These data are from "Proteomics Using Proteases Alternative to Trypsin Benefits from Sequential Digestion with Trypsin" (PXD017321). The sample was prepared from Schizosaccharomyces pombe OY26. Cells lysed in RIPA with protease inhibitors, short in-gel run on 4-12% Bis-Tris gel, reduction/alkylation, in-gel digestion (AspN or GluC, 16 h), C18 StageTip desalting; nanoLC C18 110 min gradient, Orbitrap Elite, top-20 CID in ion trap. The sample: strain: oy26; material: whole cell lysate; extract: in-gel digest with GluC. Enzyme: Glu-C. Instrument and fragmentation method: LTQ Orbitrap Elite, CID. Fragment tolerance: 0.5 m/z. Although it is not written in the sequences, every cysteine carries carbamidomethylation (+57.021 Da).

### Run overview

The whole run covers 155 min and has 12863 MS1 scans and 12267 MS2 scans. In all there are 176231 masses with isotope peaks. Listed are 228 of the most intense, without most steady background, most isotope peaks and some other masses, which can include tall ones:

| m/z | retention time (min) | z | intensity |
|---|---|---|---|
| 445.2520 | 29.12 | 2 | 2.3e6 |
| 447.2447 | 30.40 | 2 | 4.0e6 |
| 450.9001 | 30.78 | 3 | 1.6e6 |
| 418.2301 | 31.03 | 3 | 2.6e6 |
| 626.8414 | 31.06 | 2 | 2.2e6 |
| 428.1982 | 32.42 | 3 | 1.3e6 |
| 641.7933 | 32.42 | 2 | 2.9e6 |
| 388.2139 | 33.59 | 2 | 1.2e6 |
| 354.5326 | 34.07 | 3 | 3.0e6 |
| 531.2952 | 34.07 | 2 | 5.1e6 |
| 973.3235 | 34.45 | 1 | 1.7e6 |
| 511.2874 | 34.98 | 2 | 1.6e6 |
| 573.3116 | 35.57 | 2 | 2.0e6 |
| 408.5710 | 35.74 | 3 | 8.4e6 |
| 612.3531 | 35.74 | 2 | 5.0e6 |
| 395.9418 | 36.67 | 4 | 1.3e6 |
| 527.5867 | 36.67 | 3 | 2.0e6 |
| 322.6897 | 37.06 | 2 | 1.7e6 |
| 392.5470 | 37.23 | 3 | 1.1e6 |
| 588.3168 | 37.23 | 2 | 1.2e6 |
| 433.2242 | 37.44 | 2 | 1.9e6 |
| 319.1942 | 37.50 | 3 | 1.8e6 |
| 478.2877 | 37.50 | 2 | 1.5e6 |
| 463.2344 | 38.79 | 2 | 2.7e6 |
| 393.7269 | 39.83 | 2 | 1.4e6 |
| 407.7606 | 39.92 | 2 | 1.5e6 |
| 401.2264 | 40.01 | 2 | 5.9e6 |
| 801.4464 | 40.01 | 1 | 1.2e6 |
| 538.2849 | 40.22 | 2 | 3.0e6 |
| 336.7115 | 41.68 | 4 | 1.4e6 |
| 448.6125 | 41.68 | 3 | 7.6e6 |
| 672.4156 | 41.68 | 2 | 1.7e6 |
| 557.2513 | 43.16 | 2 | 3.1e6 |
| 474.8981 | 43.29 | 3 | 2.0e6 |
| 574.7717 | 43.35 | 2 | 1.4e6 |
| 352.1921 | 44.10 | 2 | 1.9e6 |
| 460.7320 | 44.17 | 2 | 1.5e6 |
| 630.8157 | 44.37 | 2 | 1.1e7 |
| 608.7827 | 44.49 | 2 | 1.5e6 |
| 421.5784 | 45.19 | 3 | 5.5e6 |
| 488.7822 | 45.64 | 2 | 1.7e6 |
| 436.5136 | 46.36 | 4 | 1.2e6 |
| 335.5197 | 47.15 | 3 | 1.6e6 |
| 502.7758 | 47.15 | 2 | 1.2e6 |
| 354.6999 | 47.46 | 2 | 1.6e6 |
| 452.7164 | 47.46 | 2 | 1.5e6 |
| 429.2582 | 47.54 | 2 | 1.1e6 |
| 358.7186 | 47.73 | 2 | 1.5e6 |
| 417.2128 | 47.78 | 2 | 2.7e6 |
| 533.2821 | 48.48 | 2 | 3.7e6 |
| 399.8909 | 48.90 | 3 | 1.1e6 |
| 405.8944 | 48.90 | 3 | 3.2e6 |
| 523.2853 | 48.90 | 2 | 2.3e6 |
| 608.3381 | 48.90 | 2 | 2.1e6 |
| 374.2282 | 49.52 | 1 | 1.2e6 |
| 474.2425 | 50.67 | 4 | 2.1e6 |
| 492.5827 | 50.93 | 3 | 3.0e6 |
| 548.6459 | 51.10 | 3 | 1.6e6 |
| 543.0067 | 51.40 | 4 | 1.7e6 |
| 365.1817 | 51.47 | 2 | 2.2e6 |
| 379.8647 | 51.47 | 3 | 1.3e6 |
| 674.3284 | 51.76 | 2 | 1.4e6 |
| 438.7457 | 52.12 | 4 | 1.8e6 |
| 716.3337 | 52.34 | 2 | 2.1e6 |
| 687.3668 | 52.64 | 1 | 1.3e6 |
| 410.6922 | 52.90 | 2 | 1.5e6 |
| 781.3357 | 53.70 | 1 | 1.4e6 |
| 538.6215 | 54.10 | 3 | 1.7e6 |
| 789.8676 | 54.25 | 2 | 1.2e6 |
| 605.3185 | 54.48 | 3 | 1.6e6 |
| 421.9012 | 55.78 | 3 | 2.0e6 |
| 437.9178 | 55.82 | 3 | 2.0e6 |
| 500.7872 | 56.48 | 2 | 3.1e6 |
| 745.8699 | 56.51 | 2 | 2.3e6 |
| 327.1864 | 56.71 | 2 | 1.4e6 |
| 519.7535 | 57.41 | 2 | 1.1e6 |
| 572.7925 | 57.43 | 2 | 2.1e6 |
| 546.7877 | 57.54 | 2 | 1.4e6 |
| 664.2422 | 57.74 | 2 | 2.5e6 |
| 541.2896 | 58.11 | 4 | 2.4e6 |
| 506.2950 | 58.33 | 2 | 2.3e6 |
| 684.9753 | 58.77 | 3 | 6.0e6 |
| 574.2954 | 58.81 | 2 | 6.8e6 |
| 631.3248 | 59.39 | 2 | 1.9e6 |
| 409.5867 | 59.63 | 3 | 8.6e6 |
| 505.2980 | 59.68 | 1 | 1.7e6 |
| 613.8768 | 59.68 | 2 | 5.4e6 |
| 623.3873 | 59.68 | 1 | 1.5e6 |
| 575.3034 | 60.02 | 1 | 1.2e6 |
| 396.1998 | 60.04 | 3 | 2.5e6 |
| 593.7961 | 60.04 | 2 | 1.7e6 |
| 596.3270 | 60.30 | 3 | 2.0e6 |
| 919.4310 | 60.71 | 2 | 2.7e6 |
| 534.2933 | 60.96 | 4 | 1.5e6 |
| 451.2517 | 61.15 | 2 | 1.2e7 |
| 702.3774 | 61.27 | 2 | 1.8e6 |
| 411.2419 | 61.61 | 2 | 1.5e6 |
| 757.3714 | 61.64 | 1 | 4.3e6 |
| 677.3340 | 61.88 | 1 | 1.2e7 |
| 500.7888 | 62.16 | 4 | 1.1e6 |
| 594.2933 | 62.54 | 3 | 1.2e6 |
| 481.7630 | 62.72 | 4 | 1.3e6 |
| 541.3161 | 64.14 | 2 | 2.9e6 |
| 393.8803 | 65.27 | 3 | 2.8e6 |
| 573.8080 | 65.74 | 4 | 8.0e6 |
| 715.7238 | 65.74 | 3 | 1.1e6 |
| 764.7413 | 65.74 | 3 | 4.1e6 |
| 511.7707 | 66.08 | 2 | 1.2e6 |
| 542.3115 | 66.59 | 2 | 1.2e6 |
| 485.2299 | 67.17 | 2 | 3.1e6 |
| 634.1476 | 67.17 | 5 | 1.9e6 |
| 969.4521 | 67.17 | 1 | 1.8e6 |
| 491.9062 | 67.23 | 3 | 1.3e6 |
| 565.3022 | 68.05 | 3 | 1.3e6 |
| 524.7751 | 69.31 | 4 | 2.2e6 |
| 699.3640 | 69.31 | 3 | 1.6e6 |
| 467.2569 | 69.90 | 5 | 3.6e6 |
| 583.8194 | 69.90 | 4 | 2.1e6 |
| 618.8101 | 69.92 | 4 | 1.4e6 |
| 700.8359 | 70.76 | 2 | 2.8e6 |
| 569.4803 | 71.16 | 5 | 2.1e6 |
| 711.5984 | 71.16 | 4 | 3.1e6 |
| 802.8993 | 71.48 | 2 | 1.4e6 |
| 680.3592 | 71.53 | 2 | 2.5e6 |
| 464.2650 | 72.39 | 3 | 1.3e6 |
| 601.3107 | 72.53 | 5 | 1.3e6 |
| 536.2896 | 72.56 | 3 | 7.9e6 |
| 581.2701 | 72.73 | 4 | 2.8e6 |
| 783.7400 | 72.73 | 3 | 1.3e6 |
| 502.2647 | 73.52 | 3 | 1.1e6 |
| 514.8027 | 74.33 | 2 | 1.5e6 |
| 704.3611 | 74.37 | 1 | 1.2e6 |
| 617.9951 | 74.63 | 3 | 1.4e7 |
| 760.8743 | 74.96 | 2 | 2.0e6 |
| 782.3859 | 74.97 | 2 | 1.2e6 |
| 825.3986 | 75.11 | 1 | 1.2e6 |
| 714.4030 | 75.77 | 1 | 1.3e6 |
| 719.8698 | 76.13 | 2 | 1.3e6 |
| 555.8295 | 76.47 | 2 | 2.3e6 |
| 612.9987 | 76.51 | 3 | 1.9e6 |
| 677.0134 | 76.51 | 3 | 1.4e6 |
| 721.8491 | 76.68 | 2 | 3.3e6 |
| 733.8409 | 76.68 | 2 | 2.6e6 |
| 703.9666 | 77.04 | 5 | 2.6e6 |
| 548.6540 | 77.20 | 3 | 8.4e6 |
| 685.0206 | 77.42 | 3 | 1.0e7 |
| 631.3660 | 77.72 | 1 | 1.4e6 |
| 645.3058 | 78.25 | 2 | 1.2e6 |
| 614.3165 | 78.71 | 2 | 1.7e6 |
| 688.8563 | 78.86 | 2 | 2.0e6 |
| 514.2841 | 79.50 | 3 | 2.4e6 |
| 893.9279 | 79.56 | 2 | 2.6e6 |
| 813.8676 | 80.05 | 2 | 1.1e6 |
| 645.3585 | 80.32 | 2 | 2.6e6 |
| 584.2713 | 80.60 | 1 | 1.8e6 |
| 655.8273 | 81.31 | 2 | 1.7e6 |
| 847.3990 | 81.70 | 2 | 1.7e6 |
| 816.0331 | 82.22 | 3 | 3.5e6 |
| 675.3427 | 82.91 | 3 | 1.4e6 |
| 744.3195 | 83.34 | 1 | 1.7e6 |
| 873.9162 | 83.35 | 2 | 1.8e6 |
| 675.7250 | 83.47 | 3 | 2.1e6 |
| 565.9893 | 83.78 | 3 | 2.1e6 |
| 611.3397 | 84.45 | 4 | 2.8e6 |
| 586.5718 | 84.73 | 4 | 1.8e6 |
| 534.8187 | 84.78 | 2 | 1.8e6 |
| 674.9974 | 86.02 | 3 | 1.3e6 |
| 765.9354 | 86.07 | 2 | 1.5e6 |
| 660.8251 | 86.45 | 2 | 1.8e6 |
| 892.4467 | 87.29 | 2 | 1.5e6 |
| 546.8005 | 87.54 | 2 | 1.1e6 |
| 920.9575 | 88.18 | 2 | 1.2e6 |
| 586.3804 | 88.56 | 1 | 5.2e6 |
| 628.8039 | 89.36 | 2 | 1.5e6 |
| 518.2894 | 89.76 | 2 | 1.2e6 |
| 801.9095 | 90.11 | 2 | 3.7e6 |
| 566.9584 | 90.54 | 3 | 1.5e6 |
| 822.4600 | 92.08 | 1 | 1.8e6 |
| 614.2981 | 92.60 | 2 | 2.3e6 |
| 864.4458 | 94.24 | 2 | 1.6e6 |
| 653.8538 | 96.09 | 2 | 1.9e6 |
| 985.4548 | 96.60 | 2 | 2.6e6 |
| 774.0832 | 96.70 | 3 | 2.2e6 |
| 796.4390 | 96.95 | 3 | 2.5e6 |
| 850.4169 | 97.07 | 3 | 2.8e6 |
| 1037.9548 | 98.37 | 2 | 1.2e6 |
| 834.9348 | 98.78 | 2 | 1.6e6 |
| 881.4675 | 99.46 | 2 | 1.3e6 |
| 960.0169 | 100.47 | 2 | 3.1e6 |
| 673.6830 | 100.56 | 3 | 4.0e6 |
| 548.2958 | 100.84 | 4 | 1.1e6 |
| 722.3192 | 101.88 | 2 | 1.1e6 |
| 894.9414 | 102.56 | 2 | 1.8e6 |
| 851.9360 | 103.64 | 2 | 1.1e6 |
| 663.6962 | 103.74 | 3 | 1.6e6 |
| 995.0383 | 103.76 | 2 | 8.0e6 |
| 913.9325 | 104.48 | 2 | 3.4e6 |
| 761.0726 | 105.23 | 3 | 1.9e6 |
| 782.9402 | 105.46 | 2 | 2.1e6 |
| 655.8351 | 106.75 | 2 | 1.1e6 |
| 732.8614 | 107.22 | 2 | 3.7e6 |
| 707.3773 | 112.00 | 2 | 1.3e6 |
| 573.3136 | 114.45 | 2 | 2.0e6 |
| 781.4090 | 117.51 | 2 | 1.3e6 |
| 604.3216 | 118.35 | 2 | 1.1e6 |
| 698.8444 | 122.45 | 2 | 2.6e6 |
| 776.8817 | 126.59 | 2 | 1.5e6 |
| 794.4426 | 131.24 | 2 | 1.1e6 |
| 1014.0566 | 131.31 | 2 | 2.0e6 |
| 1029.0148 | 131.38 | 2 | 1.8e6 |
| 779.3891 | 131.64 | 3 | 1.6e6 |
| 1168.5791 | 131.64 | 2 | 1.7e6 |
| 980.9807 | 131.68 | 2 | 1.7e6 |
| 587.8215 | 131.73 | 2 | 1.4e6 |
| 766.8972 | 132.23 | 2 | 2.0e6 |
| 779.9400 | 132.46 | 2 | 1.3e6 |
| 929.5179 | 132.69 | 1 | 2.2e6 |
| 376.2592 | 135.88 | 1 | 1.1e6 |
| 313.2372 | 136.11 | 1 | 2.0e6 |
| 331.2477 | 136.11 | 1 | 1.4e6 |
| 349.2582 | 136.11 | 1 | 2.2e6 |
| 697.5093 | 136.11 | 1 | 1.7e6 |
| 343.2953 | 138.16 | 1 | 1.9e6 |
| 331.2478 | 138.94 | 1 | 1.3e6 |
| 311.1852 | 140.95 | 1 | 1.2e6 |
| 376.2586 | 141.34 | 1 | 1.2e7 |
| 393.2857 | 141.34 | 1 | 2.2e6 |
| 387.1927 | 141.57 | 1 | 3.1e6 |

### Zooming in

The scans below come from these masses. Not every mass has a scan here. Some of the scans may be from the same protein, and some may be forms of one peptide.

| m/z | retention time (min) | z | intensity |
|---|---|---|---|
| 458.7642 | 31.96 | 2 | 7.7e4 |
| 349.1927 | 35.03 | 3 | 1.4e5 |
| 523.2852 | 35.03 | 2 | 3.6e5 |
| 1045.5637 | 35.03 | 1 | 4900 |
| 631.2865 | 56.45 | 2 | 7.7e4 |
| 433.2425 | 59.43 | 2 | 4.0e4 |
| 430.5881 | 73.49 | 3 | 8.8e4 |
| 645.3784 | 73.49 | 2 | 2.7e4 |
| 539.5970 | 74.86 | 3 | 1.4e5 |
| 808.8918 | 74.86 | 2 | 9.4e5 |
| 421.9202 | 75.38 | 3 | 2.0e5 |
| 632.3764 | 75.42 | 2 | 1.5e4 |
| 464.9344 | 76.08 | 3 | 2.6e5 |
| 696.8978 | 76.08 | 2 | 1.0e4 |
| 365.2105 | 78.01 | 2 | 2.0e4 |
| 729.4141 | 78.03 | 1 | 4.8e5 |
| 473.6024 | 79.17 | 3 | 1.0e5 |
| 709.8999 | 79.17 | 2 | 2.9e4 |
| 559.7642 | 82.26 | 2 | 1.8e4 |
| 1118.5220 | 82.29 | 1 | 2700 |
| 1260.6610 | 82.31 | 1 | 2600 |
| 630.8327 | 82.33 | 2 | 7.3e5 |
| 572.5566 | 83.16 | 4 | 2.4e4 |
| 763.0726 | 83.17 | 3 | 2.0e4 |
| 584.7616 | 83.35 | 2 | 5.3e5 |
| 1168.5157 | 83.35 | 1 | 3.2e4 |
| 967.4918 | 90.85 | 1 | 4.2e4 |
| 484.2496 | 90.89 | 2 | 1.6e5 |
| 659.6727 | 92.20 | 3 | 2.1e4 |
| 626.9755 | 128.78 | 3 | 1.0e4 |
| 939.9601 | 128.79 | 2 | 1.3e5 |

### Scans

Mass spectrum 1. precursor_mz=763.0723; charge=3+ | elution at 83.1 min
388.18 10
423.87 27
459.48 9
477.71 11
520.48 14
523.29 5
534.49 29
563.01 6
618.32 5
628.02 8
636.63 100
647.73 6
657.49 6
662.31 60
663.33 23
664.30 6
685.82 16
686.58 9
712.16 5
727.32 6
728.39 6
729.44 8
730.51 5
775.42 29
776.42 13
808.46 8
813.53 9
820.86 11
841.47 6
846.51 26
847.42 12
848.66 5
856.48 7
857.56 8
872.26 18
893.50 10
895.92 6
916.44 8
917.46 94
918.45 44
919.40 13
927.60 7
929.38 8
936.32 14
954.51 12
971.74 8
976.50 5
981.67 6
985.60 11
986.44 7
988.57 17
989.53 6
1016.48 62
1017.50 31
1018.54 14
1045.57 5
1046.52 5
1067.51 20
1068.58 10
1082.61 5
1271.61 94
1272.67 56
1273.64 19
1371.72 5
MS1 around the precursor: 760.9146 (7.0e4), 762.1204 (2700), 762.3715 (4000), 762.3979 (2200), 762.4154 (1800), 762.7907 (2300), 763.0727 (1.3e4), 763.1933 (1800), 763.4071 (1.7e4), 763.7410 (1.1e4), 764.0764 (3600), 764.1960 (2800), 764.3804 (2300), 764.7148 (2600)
Suggested sequence: RFTAADLAAVPEESRKQVLGE (0.99)
Source protein: Polyadenylate-binding protein, cytoplasmic and nuclear (pab1, P31209)
Fragment assignments:
* 636.63 = y11^2+
* 1271.61 = y11
* 917.46 = b9
* 1016.48 = b10
* 662.31 = b6
* 1272.67 = y11 iso1
* 918.45 = b9 iso1
* 1017.50 = b10 iso1
* 775.42 = b7
* 423.87 = b8^2+
* 846.51 = b8
* 663.33 = b6 iso1
* 872.26 = b16^2+
* 685.82 = y12^2+
* 936.32 = b17^2+
* 776.42 = b7 iso1
* 847.42 = b8 iso1
* 985.60 = b18^2+
* 388.18 = b3-NH3 or b7^2+
* 459.48 = b9^2+
* 813.53 = y15^2+
* 916.44 = y8
* 1045.57 = y9
* 1371.72 = b13
* 523.29 = y9^2+
* 976.50 = b18-H2O^2+

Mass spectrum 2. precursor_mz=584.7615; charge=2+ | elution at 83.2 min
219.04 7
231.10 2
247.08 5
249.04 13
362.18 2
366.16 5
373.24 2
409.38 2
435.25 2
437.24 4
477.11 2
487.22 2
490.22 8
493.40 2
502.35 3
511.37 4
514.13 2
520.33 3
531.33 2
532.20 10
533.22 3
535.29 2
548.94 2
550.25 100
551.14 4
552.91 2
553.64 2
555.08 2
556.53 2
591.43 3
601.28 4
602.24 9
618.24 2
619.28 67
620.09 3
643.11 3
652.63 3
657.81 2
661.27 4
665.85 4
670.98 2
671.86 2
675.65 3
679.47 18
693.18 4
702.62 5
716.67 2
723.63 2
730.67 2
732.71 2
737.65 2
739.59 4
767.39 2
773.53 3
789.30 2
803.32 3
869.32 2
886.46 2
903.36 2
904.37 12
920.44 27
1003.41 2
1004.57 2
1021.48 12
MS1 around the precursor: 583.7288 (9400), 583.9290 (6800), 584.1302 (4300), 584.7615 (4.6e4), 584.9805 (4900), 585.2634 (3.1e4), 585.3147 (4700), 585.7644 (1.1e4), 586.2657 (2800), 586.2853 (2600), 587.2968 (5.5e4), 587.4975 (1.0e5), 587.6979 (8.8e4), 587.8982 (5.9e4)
Suggested sequence: FVDQEPGFTE (0.98)
Source protein: Polyadenylate-binding protein, cytoplasmic and nuclear (pab1, P31209)
Fragment assignments:
* 550.25 = y5
* 619.28 = b5
* 920.44 = b8
* 679.47 = y6
* 249.04 = y2
* 1021.48 = y9 or b9
* 904.37 = y8-H2O
* 532.20 = y5-H2O
* 602.24 = b5-NH3
* 490.22 = b4
* 247.08 = b2
* 551.14 = y5 iso1
* 661.27 = y6-H2O
* 601.28 = b5-H2O
* 533.22 = y5-H2O iso1
* 620.09 = b5 iso1

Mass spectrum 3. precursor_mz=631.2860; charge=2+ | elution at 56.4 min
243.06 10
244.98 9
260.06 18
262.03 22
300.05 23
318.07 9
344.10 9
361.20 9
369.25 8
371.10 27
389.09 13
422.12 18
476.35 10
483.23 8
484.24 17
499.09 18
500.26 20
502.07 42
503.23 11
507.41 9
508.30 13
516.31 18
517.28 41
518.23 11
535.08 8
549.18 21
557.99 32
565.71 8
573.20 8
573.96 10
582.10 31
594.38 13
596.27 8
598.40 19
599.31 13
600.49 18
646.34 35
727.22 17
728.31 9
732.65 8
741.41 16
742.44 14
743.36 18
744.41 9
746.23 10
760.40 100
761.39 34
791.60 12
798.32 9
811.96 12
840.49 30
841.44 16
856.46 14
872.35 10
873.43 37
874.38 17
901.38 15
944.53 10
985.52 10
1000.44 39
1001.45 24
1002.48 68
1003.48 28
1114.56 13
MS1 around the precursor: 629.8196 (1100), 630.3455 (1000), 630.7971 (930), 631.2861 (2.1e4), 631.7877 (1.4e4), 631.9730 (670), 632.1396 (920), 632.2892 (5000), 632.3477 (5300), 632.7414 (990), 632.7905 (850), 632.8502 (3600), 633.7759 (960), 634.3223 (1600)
Suggested sequence: DDSALNERVNE (0.99)
Source protein: Polyadenylate-binding protein, cytoplasmic and nuclear (pab1, P31209)
Fragment assignments:
* 760.40 = y6
* 502.07 = b5
* 517.28 = y4
* 1000.44 = b9
* 873.43 = y7
* 646.34 = y5
* 761.39 = y6 iso1
* 557.99 = b10^2+
* 371.10 = b4-H2O
* 1001.45 = b9 iso1
* 300.05 = b3-H2O
* 262.03 = y2
* 500.26 = y4-NH3
* 743.36 = y6-NH3
* 516.31 = y9^2+
* 484.24 = b5-H2O
* 727.22 = b7-H2O
* 874.38 = y7 iso1
* 901.38 = b8
* 389.09 = b4
* 1114.56 = b10
* 503.23 = b5 iso1
* 518.23 = y4 iso1
* 944.53 = y8
* 573.96 = y10^2+
* 361.20 = y3
* 728.31 = b7-H2O iso1
* 744.41 = y6-NH3 iso1
* 318.07 = b3
* 344.10 = y3-NH3

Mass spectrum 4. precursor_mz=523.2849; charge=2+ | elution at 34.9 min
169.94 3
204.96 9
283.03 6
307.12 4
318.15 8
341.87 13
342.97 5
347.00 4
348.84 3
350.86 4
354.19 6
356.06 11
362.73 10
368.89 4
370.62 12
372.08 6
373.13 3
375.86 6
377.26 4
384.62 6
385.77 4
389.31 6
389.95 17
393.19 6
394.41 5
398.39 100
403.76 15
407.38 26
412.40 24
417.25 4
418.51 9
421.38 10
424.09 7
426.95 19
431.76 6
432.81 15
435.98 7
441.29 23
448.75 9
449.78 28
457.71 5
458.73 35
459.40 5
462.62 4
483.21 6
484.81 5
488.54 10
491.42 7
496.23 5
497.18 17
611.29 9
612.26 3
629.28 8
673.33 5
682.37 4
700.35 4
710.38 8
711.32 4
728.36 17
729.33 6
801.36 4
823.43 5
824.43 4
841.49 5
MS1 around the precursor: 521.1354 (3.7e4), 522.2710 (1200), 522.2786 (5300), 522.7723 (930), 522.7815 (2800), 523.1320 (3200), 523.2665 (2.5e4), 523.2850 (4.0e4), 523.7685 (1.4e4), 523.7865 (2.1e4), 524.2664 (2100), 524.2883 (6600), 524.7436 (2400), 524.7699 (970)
Suggested sequence: ESRKQVLGE (0.95)
Source protein: Polyadenylate-binding protein, cytoplasmic and nuclear (pab1, P31209)
Fragment assignments:
* 458.73 = y8^2+
* 449.78 = b8^2+ or y8-H2O^2+
* 728.36 = b6
* 356.06 = b3-NH3
* 421.38 = b7^2+
* 611.29 = b5-H2O
* 204.96 = y2
* 629.28 = b5
* 710.38 = b6-H2O
* 318.15 = y3
* 483.21 = b4-H2O
* 729.33 = b6 iso1
* 823.43 = b7-H2O
* 673.33 = y6
* 841.49 = b7
* 417.25 = y4

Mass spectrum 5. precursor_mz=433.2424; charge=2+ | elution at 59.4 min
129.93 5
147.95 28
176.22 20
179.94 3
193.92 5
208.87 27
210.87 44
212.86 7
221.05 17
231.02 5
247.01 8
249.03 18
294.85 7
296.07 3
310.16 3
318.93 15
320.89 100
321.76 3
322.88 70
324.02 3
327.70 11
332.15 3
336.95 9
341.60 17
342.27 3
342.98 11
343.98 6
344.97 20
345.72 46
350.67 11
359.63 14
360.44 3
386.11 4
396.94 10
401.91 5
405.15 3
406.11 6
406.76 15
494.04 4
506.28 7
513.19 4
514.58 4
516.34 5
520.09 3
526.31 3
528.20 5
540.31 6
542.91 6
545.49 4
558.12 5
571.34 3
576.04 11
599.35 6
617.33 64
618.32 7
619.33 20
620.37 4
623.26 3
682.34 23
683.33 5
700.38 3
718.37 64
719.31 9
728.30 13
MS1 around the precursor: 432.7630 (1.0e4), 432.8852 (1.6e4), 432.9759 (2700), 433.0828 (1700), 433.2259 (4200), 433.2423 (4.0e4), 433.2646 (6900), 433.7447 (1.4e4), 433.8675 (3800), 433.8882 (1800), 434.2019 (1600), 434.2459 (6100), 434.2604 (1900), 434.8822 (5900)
Suggested sequence: FTTRIVE (0.99)
Source protein: Heat shock protein homolog C338.06c (SPCC338.06c, O74984)
Fragment assignments:
* 718.37 = y6
* 617.33 = y5
* 147.95 = y1
* 619.33 = b5
* 249.03 = b2
* 221.05 = a2
* 359.63 = y6^2+ or b6^2+
* 350.67 = y6-H2O^2+ or b6-H2O^2+
* 719.31 = y6 iso1
* 247.01 = y2
* 618.32 = y5 iso1
* 506.28 = b4
* 599.35 = y5-H2O
* 231.02 = b2-H2O
* 516.34 = y4
* 620.37 = b5 iso1
* 332.15 = b3-H2O

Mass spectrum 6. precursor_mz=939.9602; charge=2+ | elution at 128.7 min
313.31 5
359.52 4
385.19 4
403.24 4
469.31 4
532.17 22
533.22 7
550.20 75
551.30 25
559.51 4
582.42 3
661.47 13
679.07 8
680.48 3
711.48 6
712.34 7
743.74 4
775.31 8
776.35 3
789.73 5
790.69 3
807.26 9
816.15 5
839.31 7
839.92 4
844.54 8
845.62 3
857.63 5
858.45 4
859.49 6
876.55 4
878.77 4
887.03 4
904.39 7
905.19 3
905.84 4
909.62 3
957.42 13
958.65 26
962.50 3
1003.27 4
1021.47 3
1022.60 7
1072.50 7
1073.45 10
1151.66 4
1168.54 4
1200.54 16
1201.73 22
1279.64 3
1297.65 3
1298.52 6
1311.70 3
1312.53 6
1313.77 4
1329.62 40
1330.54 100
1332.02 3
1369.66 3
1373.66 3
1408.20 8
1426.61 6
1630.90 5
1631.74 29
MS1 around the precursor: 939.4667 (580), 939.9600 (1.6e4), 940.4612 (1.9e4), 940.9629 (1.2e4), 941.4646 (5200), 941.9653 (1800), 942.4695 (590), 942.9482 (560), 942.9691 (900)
Compared with scan 2, this peptide measures about 710.40 Da heavier. The peaks in common include that scan's y5 and y6. Moved by the same mass: scan 2's b2 to 957.42 (b9 here), b4 to 1200.54 (b11 here), b5 to 1329.62 (b12 here).
Suggested sequence: AIGVLQEFVDQEPGFTE (0.99)
Source protein: Polyadenylate-binding protein, cytoplasmic and nuclear (pab1, P31209)
Fragment assignments:
* 550.20 = y5
* 1329.62 = b12
* 551.30 = y5 iso1
* 532.17 = y5-H2O
* 1200.54 = b11
* 957.42 = b9
* 807.26 = y7
* 679.07 = y6
* 904.39 = y8-H2O
* 533.22 = y5-H2O iso1
* 1072.50 = b10
* 1312.53 = b12-NH3
* 1426.61 = b13
* 858.45 = b8
* 1003.27 = y9-H2O
* 1168.54 = y10
* 1021.47 = y9
* 1311.70 = b12-H2O
* 582.42 = b6

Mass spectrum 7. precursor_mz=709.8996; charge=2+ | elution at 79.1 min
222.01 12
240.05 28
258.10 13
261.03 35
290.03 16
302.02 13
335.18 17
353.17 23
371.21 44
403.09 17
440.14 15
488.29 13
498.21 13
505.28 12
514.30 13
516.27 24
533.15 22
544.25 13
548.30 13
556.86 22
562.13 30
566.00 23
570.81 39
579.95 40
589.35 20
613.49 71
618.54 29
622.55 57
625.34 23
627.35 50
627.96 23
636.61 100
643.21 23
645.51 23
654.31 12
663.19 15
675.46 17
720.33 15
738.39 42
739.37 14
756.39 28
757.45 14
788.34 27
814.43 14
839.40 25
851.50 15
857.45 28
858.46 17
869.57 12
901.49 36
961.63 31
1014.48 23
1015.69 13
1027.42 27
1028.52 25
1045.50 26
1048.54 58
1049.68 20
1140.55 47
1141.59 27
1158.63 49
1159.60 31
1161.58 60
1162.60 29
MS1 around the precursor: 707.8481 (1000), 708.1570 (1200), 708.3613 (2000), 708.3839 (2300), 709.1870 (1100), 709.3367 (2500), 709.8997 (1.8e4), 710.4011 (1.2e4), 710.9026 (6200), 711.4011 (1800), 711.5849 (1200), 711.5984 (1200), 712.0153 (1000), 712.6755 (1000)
Suggested sequence: EKLSGKITGMLLE (0.99)
Source protein: Polyadenylate-binding protein, cytoplasmic and nuclear (pab1, P31209)
Fragment assignments:
* 636.61 = b12^2+ or y12-H2O^2+
* 1161.58 = y11
* 1048.54 = y10
* 1158.63 = b11
* 1140.55 = b11-H2O
* 371.21 = b3
* 738.39 = b7-H2O
* 579.95 = b11^2+
* 261.03 = y2
* 961.63 = y9
* 1159.60 = b11 iso1
* 562.13 = y5
* 1162.60 = y11 iso1
* 240.05 = b2-H2O
* 756.39 = b7
* 857.45 = b8
* 1027.42 = b10-H2O
* 1045.50 = b10
* 839.40 = b8-H2O
* 645.51 = y12^2+
* 625.34 = b6-H2O
* 643.21 = b6
* 353.17 = b3-H2O
* 1049.68 = y10 iso1
* 858.46 = b8 iso1
* 440.14 = b4-H2O
* 663.19 = y6
* 757.45 = b7 iso1
* 258.10 = b2
* 544.25 = y5-H2O
* 498.21 = b5-NH3
* 505.28 = y4

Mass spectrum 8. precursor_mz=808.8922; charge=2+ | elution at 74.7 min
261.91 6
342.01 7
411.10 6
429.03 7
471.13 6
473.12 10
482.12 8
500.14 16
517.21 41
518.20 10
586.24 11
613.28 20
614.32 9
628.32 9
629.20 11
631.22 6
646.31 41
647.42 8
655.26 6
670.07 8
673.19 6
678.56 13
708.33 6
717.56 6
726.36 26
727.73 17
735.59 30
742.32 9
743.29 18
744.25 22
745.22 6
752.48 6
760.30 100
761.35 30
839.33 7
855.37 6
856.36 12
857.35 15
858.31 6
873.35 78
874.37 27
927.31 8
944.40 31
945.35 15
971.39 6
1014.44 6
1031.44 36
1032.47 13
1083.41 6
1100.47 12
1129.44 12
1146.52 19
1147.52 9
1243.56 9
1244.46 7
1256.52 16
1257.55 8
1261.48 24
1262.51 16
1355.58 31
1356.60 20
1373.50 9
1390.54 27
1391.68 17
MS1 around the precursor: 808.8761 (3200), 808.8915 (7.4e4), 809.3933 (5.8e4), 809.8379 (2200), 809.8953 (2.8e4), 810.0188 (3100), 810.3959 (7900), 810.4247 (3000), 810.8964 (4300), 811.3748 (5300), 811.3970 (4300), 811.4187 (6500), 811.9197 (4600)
Compared with scan 3, the neutral mass is about 355.21 Da heavier. Recurring here: that scan's y2, y4, y5, y6, y7 and y8. Shifted by that mass: scan 3's b3 to 673.19 (b6 here), b4 to 744.25 (b7 here), b5 to 857.35 (b8 here), b8 to 1256.52 (b11 here), b9 to 1355.58 (b12 here).
Suggested sequence: LLEDDSALNERVNE (0.99)
Source protein: Polyadenylate-binding protein, cytoplasmic and nuclear (pab1, P31209)
Fragment assignments:
* 760.30 = y6
* 873.35 = y7
* 517.21 = y4
* 646.31 = y5
* 1031.44 = y9
* 944.40 = y8
* 1355.58 = b12
* 761.35 = y6 iso1
* 874.37 = y7 iso1
* 1390.54 = y12
* 1261.48 = y11
* 744.25 = b7
* 1356.60 = b12 iso1
* 1146.52 = y10
* 743.29 = y6-NH3 or y13-H2O^2+
* 1391.68 = y12 iso1
* 500.14 = y4-NH3
* 1256.52 = b11
* 1262.51 = y11 iso1
* 857.35 = b8
* 945.35 = y8 iso1
* 1032.47 = y9 iso1
* 856.36 = y7-NH3
* 1129.44 = y10-NH3
* 1100.47 = b10
* 629.20 = y5-NH3
* 586.24 = b5
* 518.20 = y4 iso1
* 473.12 = y8^2+
* 1243.56 = y11-H2O
* 628.32 = y5-H2O
* 1373.50 = y12-NH3
* 1147.52 = y10 iso1
* 742.32 = y6-H2O
* 1257.55 = b11 iso1
* 927.31 = y8-NH3
* 647.42 = y5 iso1
* 839.33 = b8-H2O
* 673.19 = b6
* 655.26 = b6-H2O
* 858.31 = b8 iso1
* 631.22 = y11^2+
* 1014.44 = y9-NH3
* 471.13 = b4
* 745.22 = b7 iso1
* 1083.41 = b10-NH3
* 971.39 = b9
* 261.91 = y2
* 752.48 = y13^2+
* 855.37 = y7-H2O

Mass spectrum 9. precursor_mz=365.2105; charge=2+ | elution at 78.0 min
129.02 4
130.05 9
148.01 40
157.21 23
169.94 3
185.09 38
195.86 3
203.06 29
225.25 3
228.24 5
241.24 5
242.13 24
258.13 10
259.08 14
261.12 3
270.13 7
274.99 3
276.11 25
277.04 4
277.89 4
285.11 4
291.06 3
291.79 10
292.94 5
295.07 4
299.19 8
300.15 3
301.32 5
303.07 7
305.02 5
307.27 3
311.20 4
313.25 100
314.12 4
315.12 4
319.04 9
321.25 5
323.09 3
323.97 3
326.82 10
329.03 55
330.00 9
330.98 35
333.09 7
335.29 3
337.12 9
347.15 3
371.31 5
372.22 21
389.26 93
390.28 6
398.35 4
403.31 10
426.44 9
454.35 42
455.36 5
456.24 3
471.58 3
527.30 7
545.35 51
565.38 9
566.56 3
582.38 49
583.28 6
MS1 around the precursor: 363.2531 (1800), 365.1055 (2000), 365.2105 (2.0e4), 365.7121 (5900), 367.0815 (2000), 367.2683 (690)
Suggested sequence: AIGVLQE (0.90)
Source protein: Polyadenylate-binding protein, cytoplasmic and nuclear (pab1, P31209)
Fragment assignments:
* 389.26 = y3
* 545.35 = y5
* 582.38 = b6
* 454.35 = b5
* 148.01 = y1
* 185.09 = b2
* 276.11 = y2
* 242.13 = b3
* 157.21 = a2
* 372.22 = y3-NH3
* 259.08 = y2-NH3
* 258.13 = y2-H2O
* 130.05 = y1-H2O
* 565.38 = b6-NH3
* 527.30 = y5-H2O
* 583.28 = b6 iso1
* 390.28 = y3 iso1
* 455.36 = b5 iso1
* 566.56 = b6-NH3 iso1

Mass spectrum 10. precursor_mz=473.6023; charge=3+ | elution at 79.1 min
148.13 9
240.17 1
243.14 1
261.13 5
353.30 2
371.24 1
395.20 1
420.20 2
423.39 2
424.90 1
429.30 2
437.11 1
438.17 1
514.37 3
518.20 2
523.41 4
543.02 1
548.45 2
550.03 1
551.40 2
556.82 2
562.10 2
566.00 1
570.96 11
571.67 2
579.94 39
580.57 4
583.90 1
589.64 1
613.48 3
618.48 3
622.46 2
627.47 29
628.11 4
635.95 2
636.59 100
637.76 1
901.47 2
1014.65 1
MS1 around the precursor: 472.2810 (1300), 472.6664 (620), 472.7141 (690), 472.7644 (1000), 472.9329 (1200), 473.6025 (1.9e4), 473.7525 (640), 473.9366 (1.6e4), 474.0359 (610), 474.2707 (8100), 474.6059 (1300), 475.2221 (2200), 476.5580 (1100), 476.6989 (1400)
The same neutral mass as scan 7, in a different charge state and at about the same time. The peaks in common include scan 7's b11^2+, y2 and y5.
Suggested sequence: EKLSGKITGMLLE (0.90)
Source protein: Polyadenylate-binding protein, cytoplasmic and nuclear (pab1, P31209)
Fragment assignments:
* 636.59 = b12^2+
* 579.94 = b11^2+
* 627.47 = b12-H2O^2+
* 570.96 = b11-H2O^2+
* 148.13 = y1
* 261.13 = y2
* 523.41 = b10^2+
* 514.37 = b10-H2O^2+
* 562.10 = y5
* 429.30 = b8^2+

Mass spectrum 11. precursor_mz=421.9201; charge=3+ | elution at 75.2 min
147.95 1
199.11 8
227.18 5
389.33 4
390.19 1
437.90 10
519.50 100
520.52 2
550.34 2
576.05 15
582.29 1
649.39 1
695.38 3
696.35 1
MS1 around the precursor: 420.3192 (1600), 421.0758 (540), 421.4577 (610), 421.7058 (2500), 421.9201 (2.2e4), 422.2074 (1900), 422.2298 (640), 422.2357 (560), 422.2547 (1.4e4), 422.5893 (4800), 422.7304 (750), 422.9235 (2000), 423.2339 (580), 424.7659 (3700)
Suggested sequence: LLYPKVFVRE (0.99)
Source protein: Polyadenylate-binding protein, cytoplasmic and nuclear (pab1, P31209)
Fragment assignments:
* 519.50 = y8^2+
* 576.05 = y9^2+
* 437.90 = y7^2+
* 199.11 = a2
* 227.18 = b2
* 389.33 = y6^2+
* 550.34 = y4
* 649.39 = y5

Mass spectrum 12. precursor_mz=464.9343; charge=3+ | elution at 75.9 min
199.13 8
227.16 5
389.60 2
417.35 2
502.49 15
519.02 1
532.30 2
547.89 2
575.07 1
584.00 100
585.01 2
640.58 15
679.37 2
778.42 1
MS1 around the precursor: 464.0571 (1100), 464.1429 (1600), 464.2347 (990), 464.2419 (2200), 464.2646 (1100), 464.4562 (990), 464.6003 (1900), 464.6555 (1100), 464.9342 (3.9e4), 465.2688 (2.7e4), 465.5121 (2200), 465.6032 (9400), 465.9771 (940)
Compared with scan 11, the neutral mass is about 129.04 Da heavier. Recurring here: scan 11's b2. Shifted by that mass, divided by the ion's charge: that scan's y4 to 679.37 (y5 here), y5 to 778.42 (y6 here), y7^2+ to 502.49 (y8^2+ here), y8^2+ to 584.00 (y9^2+ here), y9^2+ to 640.58 (y10^2+ here).
Suggested sequence: LLYPKVFVREE (0.99)
Source protein: Polyadenylate-binding protein, cytoplasmic and nuclear (pab1, P31209)
Fragment assignments:
* 584.00 = y9^2+
* 502.49 = y8^2+
* 640.58 = y10^2+
* 199.13 = a2
* 227.16 = b2
* 679.37 = y5
* 532.30 = y4
* 778.42 = y6

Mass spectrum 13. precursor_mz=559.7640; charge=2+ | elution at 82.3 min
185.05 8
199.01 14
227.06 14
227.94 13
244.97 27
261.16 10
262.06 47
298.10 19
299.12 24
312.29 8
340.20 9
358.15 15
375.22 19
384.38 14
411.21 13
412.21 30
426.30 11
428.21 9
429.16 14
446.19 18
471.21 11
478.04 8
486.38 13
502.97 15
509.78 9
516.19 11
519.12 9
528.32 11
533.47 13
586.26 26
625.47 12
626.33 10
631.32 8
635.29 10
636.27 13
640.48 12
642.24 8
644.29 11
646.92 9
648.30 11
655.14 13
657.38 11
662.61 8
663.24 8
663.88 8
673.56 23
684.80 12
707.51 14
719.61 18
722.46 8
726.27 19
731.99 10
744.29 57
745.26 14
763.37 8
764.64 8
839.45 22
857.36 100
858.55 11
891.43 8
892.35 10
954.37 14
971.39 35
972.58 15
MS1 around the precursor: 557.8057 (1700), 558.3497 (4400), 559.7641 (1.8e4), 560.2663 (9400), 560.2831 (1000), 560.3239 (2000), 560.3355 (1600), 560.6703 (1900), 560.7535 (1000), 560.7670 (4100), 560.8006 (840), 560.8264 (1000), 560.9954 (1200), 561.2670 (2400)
Compared with scan 8, the neutral mass is about 498.26 Da lighter. Recurring here: scan 8's b4, b5, b7, b8, b9 and y2. Shifted by that mass: that scan's y7 to 375.22 (y3 here), y8 to 446.19 (y4 here), y10 to 648.30 (y6 here), y11 to 763.37 (y7 here), y12 to 892.35 (y8 here).
Suggested sequence: LLEDDSALNE (0.99)
Source protein: Polyadenylate-binding protein, cytoplasmic and nuclear (pab1, P31209)
Fragment assignments:
* 857.36 = b8
* 744.29 = b7
* 262.06 = y2
* 971.39 = b9
* 586.26 = b5
* 839.45 = b8-H2O
* 375.22 = y3
* 726.27 = b7-H2O
* 446.19 = y4
* 972.58 = b9 iso1
* 358.15 = y3-NH3
* 954.37 = b9-NH3
* 227.06 = b2
* 429.16 = y4-NH3
* 471.21 = b4
* 648.30 = y6
* 858.55 = b8 iso1
* 516.19 = y5-NH3
* 892.35 = y8
* 428.21 = y4-H2O
* 763.37 = y7
* 631.32 = y6-NH3

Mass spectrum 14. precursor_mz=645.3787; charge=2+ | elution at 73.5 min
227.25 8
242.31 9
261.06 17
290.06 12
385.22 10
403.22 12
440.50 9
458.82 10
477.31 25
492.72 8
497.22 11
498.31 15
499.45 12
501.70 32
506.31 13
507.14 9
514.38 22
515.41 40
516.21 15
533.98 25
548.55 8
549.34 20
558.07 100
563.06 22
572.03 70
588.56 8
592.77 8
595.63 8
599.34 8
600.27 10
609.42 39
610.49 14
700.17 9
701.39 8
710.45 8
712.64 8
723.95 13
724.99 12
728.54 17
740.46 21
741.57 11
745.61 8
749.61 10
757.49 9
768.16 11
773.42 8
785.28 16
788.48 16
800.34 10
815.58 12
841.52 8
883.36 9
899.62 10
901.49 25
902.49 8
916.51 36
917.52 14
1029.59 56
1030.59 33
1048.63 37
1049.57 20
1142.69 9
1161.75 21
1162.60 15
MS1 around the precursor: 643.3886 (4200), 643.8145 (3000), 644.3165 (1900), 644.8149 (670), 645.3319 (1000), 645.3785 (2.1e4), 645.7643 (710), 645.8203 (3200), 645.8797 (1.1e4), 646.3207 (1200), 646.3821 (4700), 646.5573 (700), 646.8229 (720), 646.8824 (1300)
Relative to scan 7, the neutral mass is about 129.04 Da lighter. Shared peaks include scan 7's y2, y10 and y11. Shifted by that mass: that scan's b3 to 242.31 (b2 here), b6 to 514.38 (b5 here), b8 to 728.54 (b7 here), b10 to 916.51 (b9 here), b11 to 1029.59 (b10 here).
Suggested sequence: KLSGKITGMLLE (0.99)
Source protein: Polyadenylate-binding protein, cytoplasmic and nuclear (pab1, P31209)
Fragment assignments:
* 572.03 = b11^2+
* 1029.59 = b10
* 515.41 = b10^2+
* 609.42 = b6-H2O
* 1048.63 = y10
* 916.51 = b9
* 1030.59 = b10 iso1
* 514.38 = b5
* 1161.75 = y11
* 1049.57 = y10 iso1
* 728.54 = b7
* 261.06 = y2
* 1162.60 = y11 iso1
* 610.49 = b6-H2O iso1
* 917.52 = b9 iso1
* 497.22 = b5-NH3
* 1142.69 = b11
* 242.31 = b2
* 710.45 = b7-H2O

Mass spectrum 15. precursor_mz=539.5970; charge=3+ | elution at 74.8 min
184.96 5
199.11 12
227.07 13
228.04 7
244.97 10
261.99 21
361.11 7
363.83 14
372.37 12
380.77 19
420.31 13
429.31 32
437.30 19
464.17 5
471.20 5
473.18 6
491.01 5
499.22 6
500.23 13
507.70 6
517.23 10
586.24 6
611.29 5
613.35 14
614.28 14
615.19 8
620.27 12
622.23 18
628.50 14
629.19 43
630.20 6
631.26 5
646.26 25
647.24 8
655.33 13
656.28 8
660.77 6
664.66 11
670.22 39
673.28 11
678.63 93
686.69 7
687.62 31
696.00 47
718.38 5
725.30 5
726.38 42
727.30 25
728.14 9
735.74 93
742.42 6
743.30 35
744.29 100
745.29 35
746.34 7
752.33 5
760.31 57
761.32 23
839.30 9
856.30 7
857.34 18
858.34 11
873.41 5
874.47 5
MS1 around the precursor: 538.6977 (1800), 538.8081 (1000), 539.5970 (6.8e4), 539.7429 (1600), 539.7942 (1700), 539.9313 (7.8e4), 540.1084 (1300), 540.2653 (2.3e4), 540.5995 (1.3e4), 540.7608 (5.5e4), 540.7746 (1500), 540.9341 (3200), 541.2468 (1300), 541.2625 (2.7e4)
Same neutral mass as scan 8, at another charge and at about the same time. The peaks in common include scan 8's b7, b8, y2, y4, y5, y6, y7 and y13^2+.
Suggested sequence: LLEDDSALNERVNE (0.99)
Source protein: Polyadenylate-binding protein, cytoplasmic and nuclear (pab1, P31209)
Fragment assignments:
* 744.29 = b7
* 678.63 = b12^2+
* 735.74 = b13^2+
* 760.31 = y6
* 696.00 = y12^2+
* 629.19 = b11^2+ or y5-NH3
* 726.38 = b13-H2O^2+ or b7-H2O
* 745.29 = b7 iso1
* 743.30 = y6-NH3 or y13-H2O^2+
* 429.31 = b8^2+
* 646.26 = y5
* 761.32 = y6 iso1
* 261.99 = y2
* 437.30 = y7^2+
* 380.77 = y6^2+
* 857.34 = b8
* 622.23 = y11-H2O^2+
* 363.83 = b7-H2O^2+
* 420.31 = b8-H2O^2+
* 227.07 = b2
* 655.33 = b6-H2O
* 500.23 = y4-NH3
* 620.27 = b11-NH3^2+ or b11-H2O^2+
* 199.11 = a2
* 673.28 = b6
* 858.34 = b8 iso1
* 517.23 = y4
* 647.24 = y5 iso1
* 361.11 = y3
* 499.22 = y4-H2O
* 586.24 = b5
* 752.33 = y13^2+
* 873.41 = y7
* 471.20 = b4

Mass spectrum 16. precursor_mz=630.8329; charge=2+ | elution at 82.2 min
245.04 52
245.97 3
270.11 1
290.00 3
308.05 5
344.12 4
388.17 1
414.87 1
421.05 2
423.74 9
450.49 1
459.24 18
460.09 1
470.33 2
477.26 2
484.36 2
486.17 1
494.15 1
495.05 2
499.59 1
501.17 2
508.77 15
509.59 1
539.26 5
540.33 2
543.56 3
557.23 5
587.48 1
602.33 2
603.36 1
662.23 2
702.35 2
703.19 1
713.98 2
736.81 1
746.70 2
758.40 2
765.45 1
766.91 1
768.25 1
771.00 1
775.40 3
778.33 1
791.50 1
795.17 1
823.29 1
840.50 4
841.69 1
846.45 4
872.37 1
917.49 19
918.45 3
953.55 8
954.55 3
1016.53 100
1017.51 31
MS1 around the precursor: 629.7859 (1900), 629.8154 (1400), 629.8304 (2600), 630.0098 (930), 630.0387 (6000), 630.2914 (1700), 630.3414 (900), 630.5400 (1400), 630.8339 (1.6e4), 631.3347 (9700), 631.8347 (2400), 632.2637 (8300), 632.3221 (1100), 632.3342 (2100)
Compared with scan 1, this peptide measures about 1026.54 Da lighter. Recurring here: scan 1's b7, b8, b8^2+, b9 and b10. Shifted by that mass: that scan's y11 to 245.04 (y2 here).
Suggested sequence: RFTAADLAAVPE (0.99)
Source protein: Polyadenylate-binding protein, cytoplasmic and nuclear (pab1, P31209)
Fragment assignments:
* 1016.53 = b10
* 245.04 = y2
* 1017.51 = b10 iso1
* 917.49 = b9
* 459.24 = b4-NH3
* 508.77 = b10^2+
* 423.74 = b8^2+
* 344.12 = y3
* 846.45 = b8
* 918.45 = b9 iso1
* 775.40 = b7
* 460.09 = b4-NH3 iso1

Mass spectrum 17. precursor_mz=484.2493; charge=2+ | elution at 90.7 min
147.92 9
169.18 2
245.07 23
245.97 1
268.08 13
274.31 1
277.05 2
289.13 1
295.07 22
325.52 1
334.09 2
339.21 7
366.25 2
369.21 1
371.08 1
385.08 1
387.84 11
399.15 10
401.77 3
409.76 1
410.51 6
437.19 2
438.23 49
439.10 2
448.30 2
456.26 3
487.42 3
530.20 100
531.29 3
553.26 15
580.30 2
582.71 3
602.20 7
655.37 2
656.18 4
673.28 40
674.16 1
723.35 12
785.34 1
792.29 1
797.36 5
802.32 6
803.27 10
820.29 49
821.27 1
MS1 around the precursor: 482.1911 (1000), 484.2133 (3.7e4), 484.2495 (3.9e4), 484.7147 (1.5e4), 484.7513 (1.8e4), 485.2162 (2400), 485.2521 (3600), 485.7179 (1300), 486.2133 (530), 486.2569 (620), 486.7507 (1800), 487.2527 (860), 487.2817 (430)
Suggested sequence: AVPAVPGMPE (0.99)
Source protein: Polyadenylate-binding protein, cytoplasmic and nuclear (pab1, P31209)
Fragment assignments:
* 530.20 = y5
* 438.23 = b5
* 820.29 = b9
* 245.07 = y2
* 268.08 = b3
* 723.35 = b8
* 147.92 = y1
* 339.21 = b4
* 802.32 = b9-H2O
* 797.36 = y8
* 531.29 = y5 iso1
* 439.10 = b5 iso1
* 821.27 = b9 iso1

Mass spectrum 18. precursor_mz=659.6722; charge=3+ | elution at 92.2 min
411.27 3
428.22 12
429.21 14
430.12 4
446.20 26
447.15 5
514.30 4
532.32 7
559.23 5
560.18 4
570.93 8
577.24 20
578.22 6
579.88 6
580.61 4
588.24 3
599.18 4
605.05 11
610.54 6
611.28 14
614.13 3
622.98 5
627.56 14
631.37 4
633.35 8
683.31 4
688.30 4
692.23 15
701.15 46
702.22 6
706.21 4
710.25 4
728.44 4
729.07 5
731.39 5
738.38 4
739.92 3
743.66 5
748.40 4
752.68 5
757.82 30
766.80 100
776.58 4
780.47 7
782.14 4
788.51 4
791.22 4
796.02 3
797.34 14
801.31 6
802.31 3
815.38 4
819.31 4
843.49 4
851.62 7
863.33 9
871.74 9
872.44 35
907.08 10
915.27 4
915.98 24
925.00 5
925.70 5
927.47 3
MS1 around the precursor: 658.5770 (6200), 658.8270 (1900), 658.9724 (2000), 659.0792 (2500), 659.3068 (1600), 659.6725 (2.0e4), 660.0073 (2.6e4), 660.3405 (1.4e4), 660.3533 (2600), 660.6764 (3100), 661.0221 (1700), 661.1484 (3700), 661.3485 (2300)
Suggested sequence: EKLSGKITGMLLEMPNSE (0.99)
Source protein: Polyadenylate-binding protein, cytoplasmic and nuclear (pab1, P31209)
Fragment assignments:
* 766.80 = b14^2+
* 701.15 = b13^2+
* 872.44 = b16^2+
* 757.82 = b14-H2O^2+ or b14-NH3^2+
* 446.20 = y4
* 577.24 = y5
* 627.56 = b12-H2O^2+
* 429.21 = y4-NH3 or b8^2+
* 428.22 = y4-H2O
* 578.22 = y5 iso1
* 447.15 = y4 iso1
* 706.21 = y6
* 819.31 = y7

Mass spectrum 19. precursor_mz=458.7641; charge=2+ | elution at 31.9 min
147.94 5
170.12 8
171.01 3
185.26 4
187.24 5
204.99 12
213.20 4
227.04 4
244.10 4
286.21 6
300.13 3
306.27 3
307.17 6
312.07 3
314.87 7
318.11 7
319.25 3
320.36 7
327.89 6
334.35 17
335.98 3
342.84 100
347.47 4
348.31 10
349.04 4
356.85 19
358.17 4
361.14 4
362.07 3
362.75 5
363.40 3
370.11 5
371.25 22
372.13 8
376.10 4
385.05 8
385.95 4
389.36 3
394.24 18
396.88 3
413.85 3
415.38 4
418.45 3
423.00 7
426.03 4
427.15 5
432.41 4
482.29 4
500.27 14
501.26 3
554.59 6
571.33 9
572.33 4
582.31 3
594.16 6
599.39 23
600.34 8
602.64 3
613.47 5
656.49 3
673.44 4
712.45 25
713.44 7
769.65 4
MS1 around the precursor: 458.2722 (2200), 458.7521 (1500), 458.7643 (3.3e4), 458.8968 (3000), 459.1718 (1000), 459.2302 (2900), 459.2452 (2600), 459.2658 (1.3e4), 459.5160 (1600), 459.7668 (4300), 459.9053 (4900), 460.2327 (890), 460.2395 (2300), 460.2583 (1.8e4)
Compared with scan 4, the neutral mass is about 129.04 Da lighter. Recurring here: scan 4's y2, y3 and y6. Shifted by that mass, divided by the ion's charge: that scan's b5 to 500.27 (b4 here), b6 to 599.39 (b5 here), b7 to 712.45 (b6 here), b7^2+ to 356.85 (b6^2+ here).
Suggested sequence: SRKQVLGE (0.98)
Source protein: Polyadenylate-binding protein, cytoplasmic and nuclear (pab1, P31209)
Fragment assignments:
* 712.45 = b6
* 599.39 = b5
* 356.85 = b6^2+
* 500.27 = b4
* 204.99 = y2
* 571.33 = a5
* 600.34 = b5 iso1
* 713.44 = b6 iso1
* 318.11 = y3
* 147.94 = y1
* 482.29 = b4-H2O
* 244.10 = b2
* 673.44 = y6
* 227.04 = b2-NH3
* 501.26 = b4 iso1
* 582.31 = b5-NH3

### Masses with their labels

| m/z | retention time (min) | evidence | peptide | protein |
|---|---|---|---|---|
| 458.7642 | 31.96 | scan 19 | SRKQVLGE | pab1 |
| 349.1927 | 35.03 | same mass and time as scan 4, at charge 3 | ESRKQVLGE | pab1 |
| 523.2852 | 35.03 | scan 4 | ESRKQVLGE | pab1 |
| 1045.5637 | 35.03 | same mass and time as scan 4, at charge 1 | ESRKQVLGE | pab1 |
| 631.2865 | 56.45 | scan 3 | DDSALNERVNE | pab1 |
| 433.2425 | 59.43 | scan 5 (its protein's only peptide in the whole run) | FTTRIVE | SPCC338.06c (rests on one peptide) |
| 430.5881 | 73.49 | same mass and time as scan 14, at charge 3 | KLSGKITGMLLE | pab1 |
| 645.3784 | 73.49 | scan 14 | KLSGKITGMLLE | pab1 |
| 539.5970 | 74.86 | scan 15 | LLEDDSALNERVNE | pab1 |
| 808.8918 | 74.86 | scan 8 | LLEDDSALNERVNE | pab1 |
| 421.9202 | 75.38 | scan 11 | LLYPKVFVRE | pab1 |
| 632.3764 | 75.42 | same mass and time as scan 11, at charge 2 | LLYPKVFVRE | pab1 |
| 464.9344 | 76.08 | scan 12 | LLYPKVFVREE | pab1 |
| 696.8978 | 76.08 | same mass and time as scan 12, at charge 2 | LLYPKVFVREE | pab1 |
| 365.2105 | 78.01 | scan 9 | AIGVLQE | pab1 |
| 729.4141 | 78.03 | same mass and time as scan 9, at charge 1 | AIGVLQE | pab1 |
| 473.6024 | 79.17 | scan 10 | EKLSGKITGMLLE | pab1 |
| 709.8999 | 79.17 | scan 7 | EKLSGKITGMLLE | pab1 |
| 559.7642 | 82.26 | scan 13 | LLEDDSALNE | pab1 |
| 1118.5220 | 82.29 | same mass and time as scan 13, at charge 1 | LLEDDSALNE | pab1 |
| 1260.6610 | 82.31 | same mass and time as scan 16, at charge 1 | RFTAADLAAVPE | pab1 |
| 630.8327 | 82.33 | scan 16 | RFTAADLAAVPE | pab1 |
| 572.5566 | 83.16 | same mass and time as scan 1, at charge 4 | RFTAADLAAVPEESRKQVLGE | pab1 |
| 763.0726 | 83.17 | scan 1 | RFTAADLAAVPEESRKQVLGE | pab1 |
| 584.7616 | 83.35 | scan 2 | FVDQEPGFTE | pab1 |
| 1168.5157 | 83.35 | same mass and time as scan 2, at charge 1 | FVDQEPGFTE | pab1 |
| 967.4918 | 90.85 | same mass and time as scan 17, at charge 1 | AVPAVPGMPE | pab1 |
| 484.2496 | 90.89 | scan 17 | AVPAVPGMPE | pab1 |
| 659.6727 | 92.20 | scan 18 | EKLSGKITGMLLEMPNSE | pab1 |
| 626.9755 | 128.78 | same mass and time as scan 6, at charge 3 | AIGVLQEFVDQEPGFTE | pab1 |
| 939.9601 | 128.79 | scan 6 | AIGVLQEFVDQEPGFTE | pab1 |

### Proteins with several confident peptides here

- Scans 1, 2, 3, 4, 6, 7, 8, 9, 10, 11, 12, 13, 14, 15, 16, 17, 18 and 19: 16 peptides of Polyadenylate-binding protein, cytoplasmic and nuclear (pab1, P31209). These scans cover residues 561-619 and 623-653 of its 653 residues.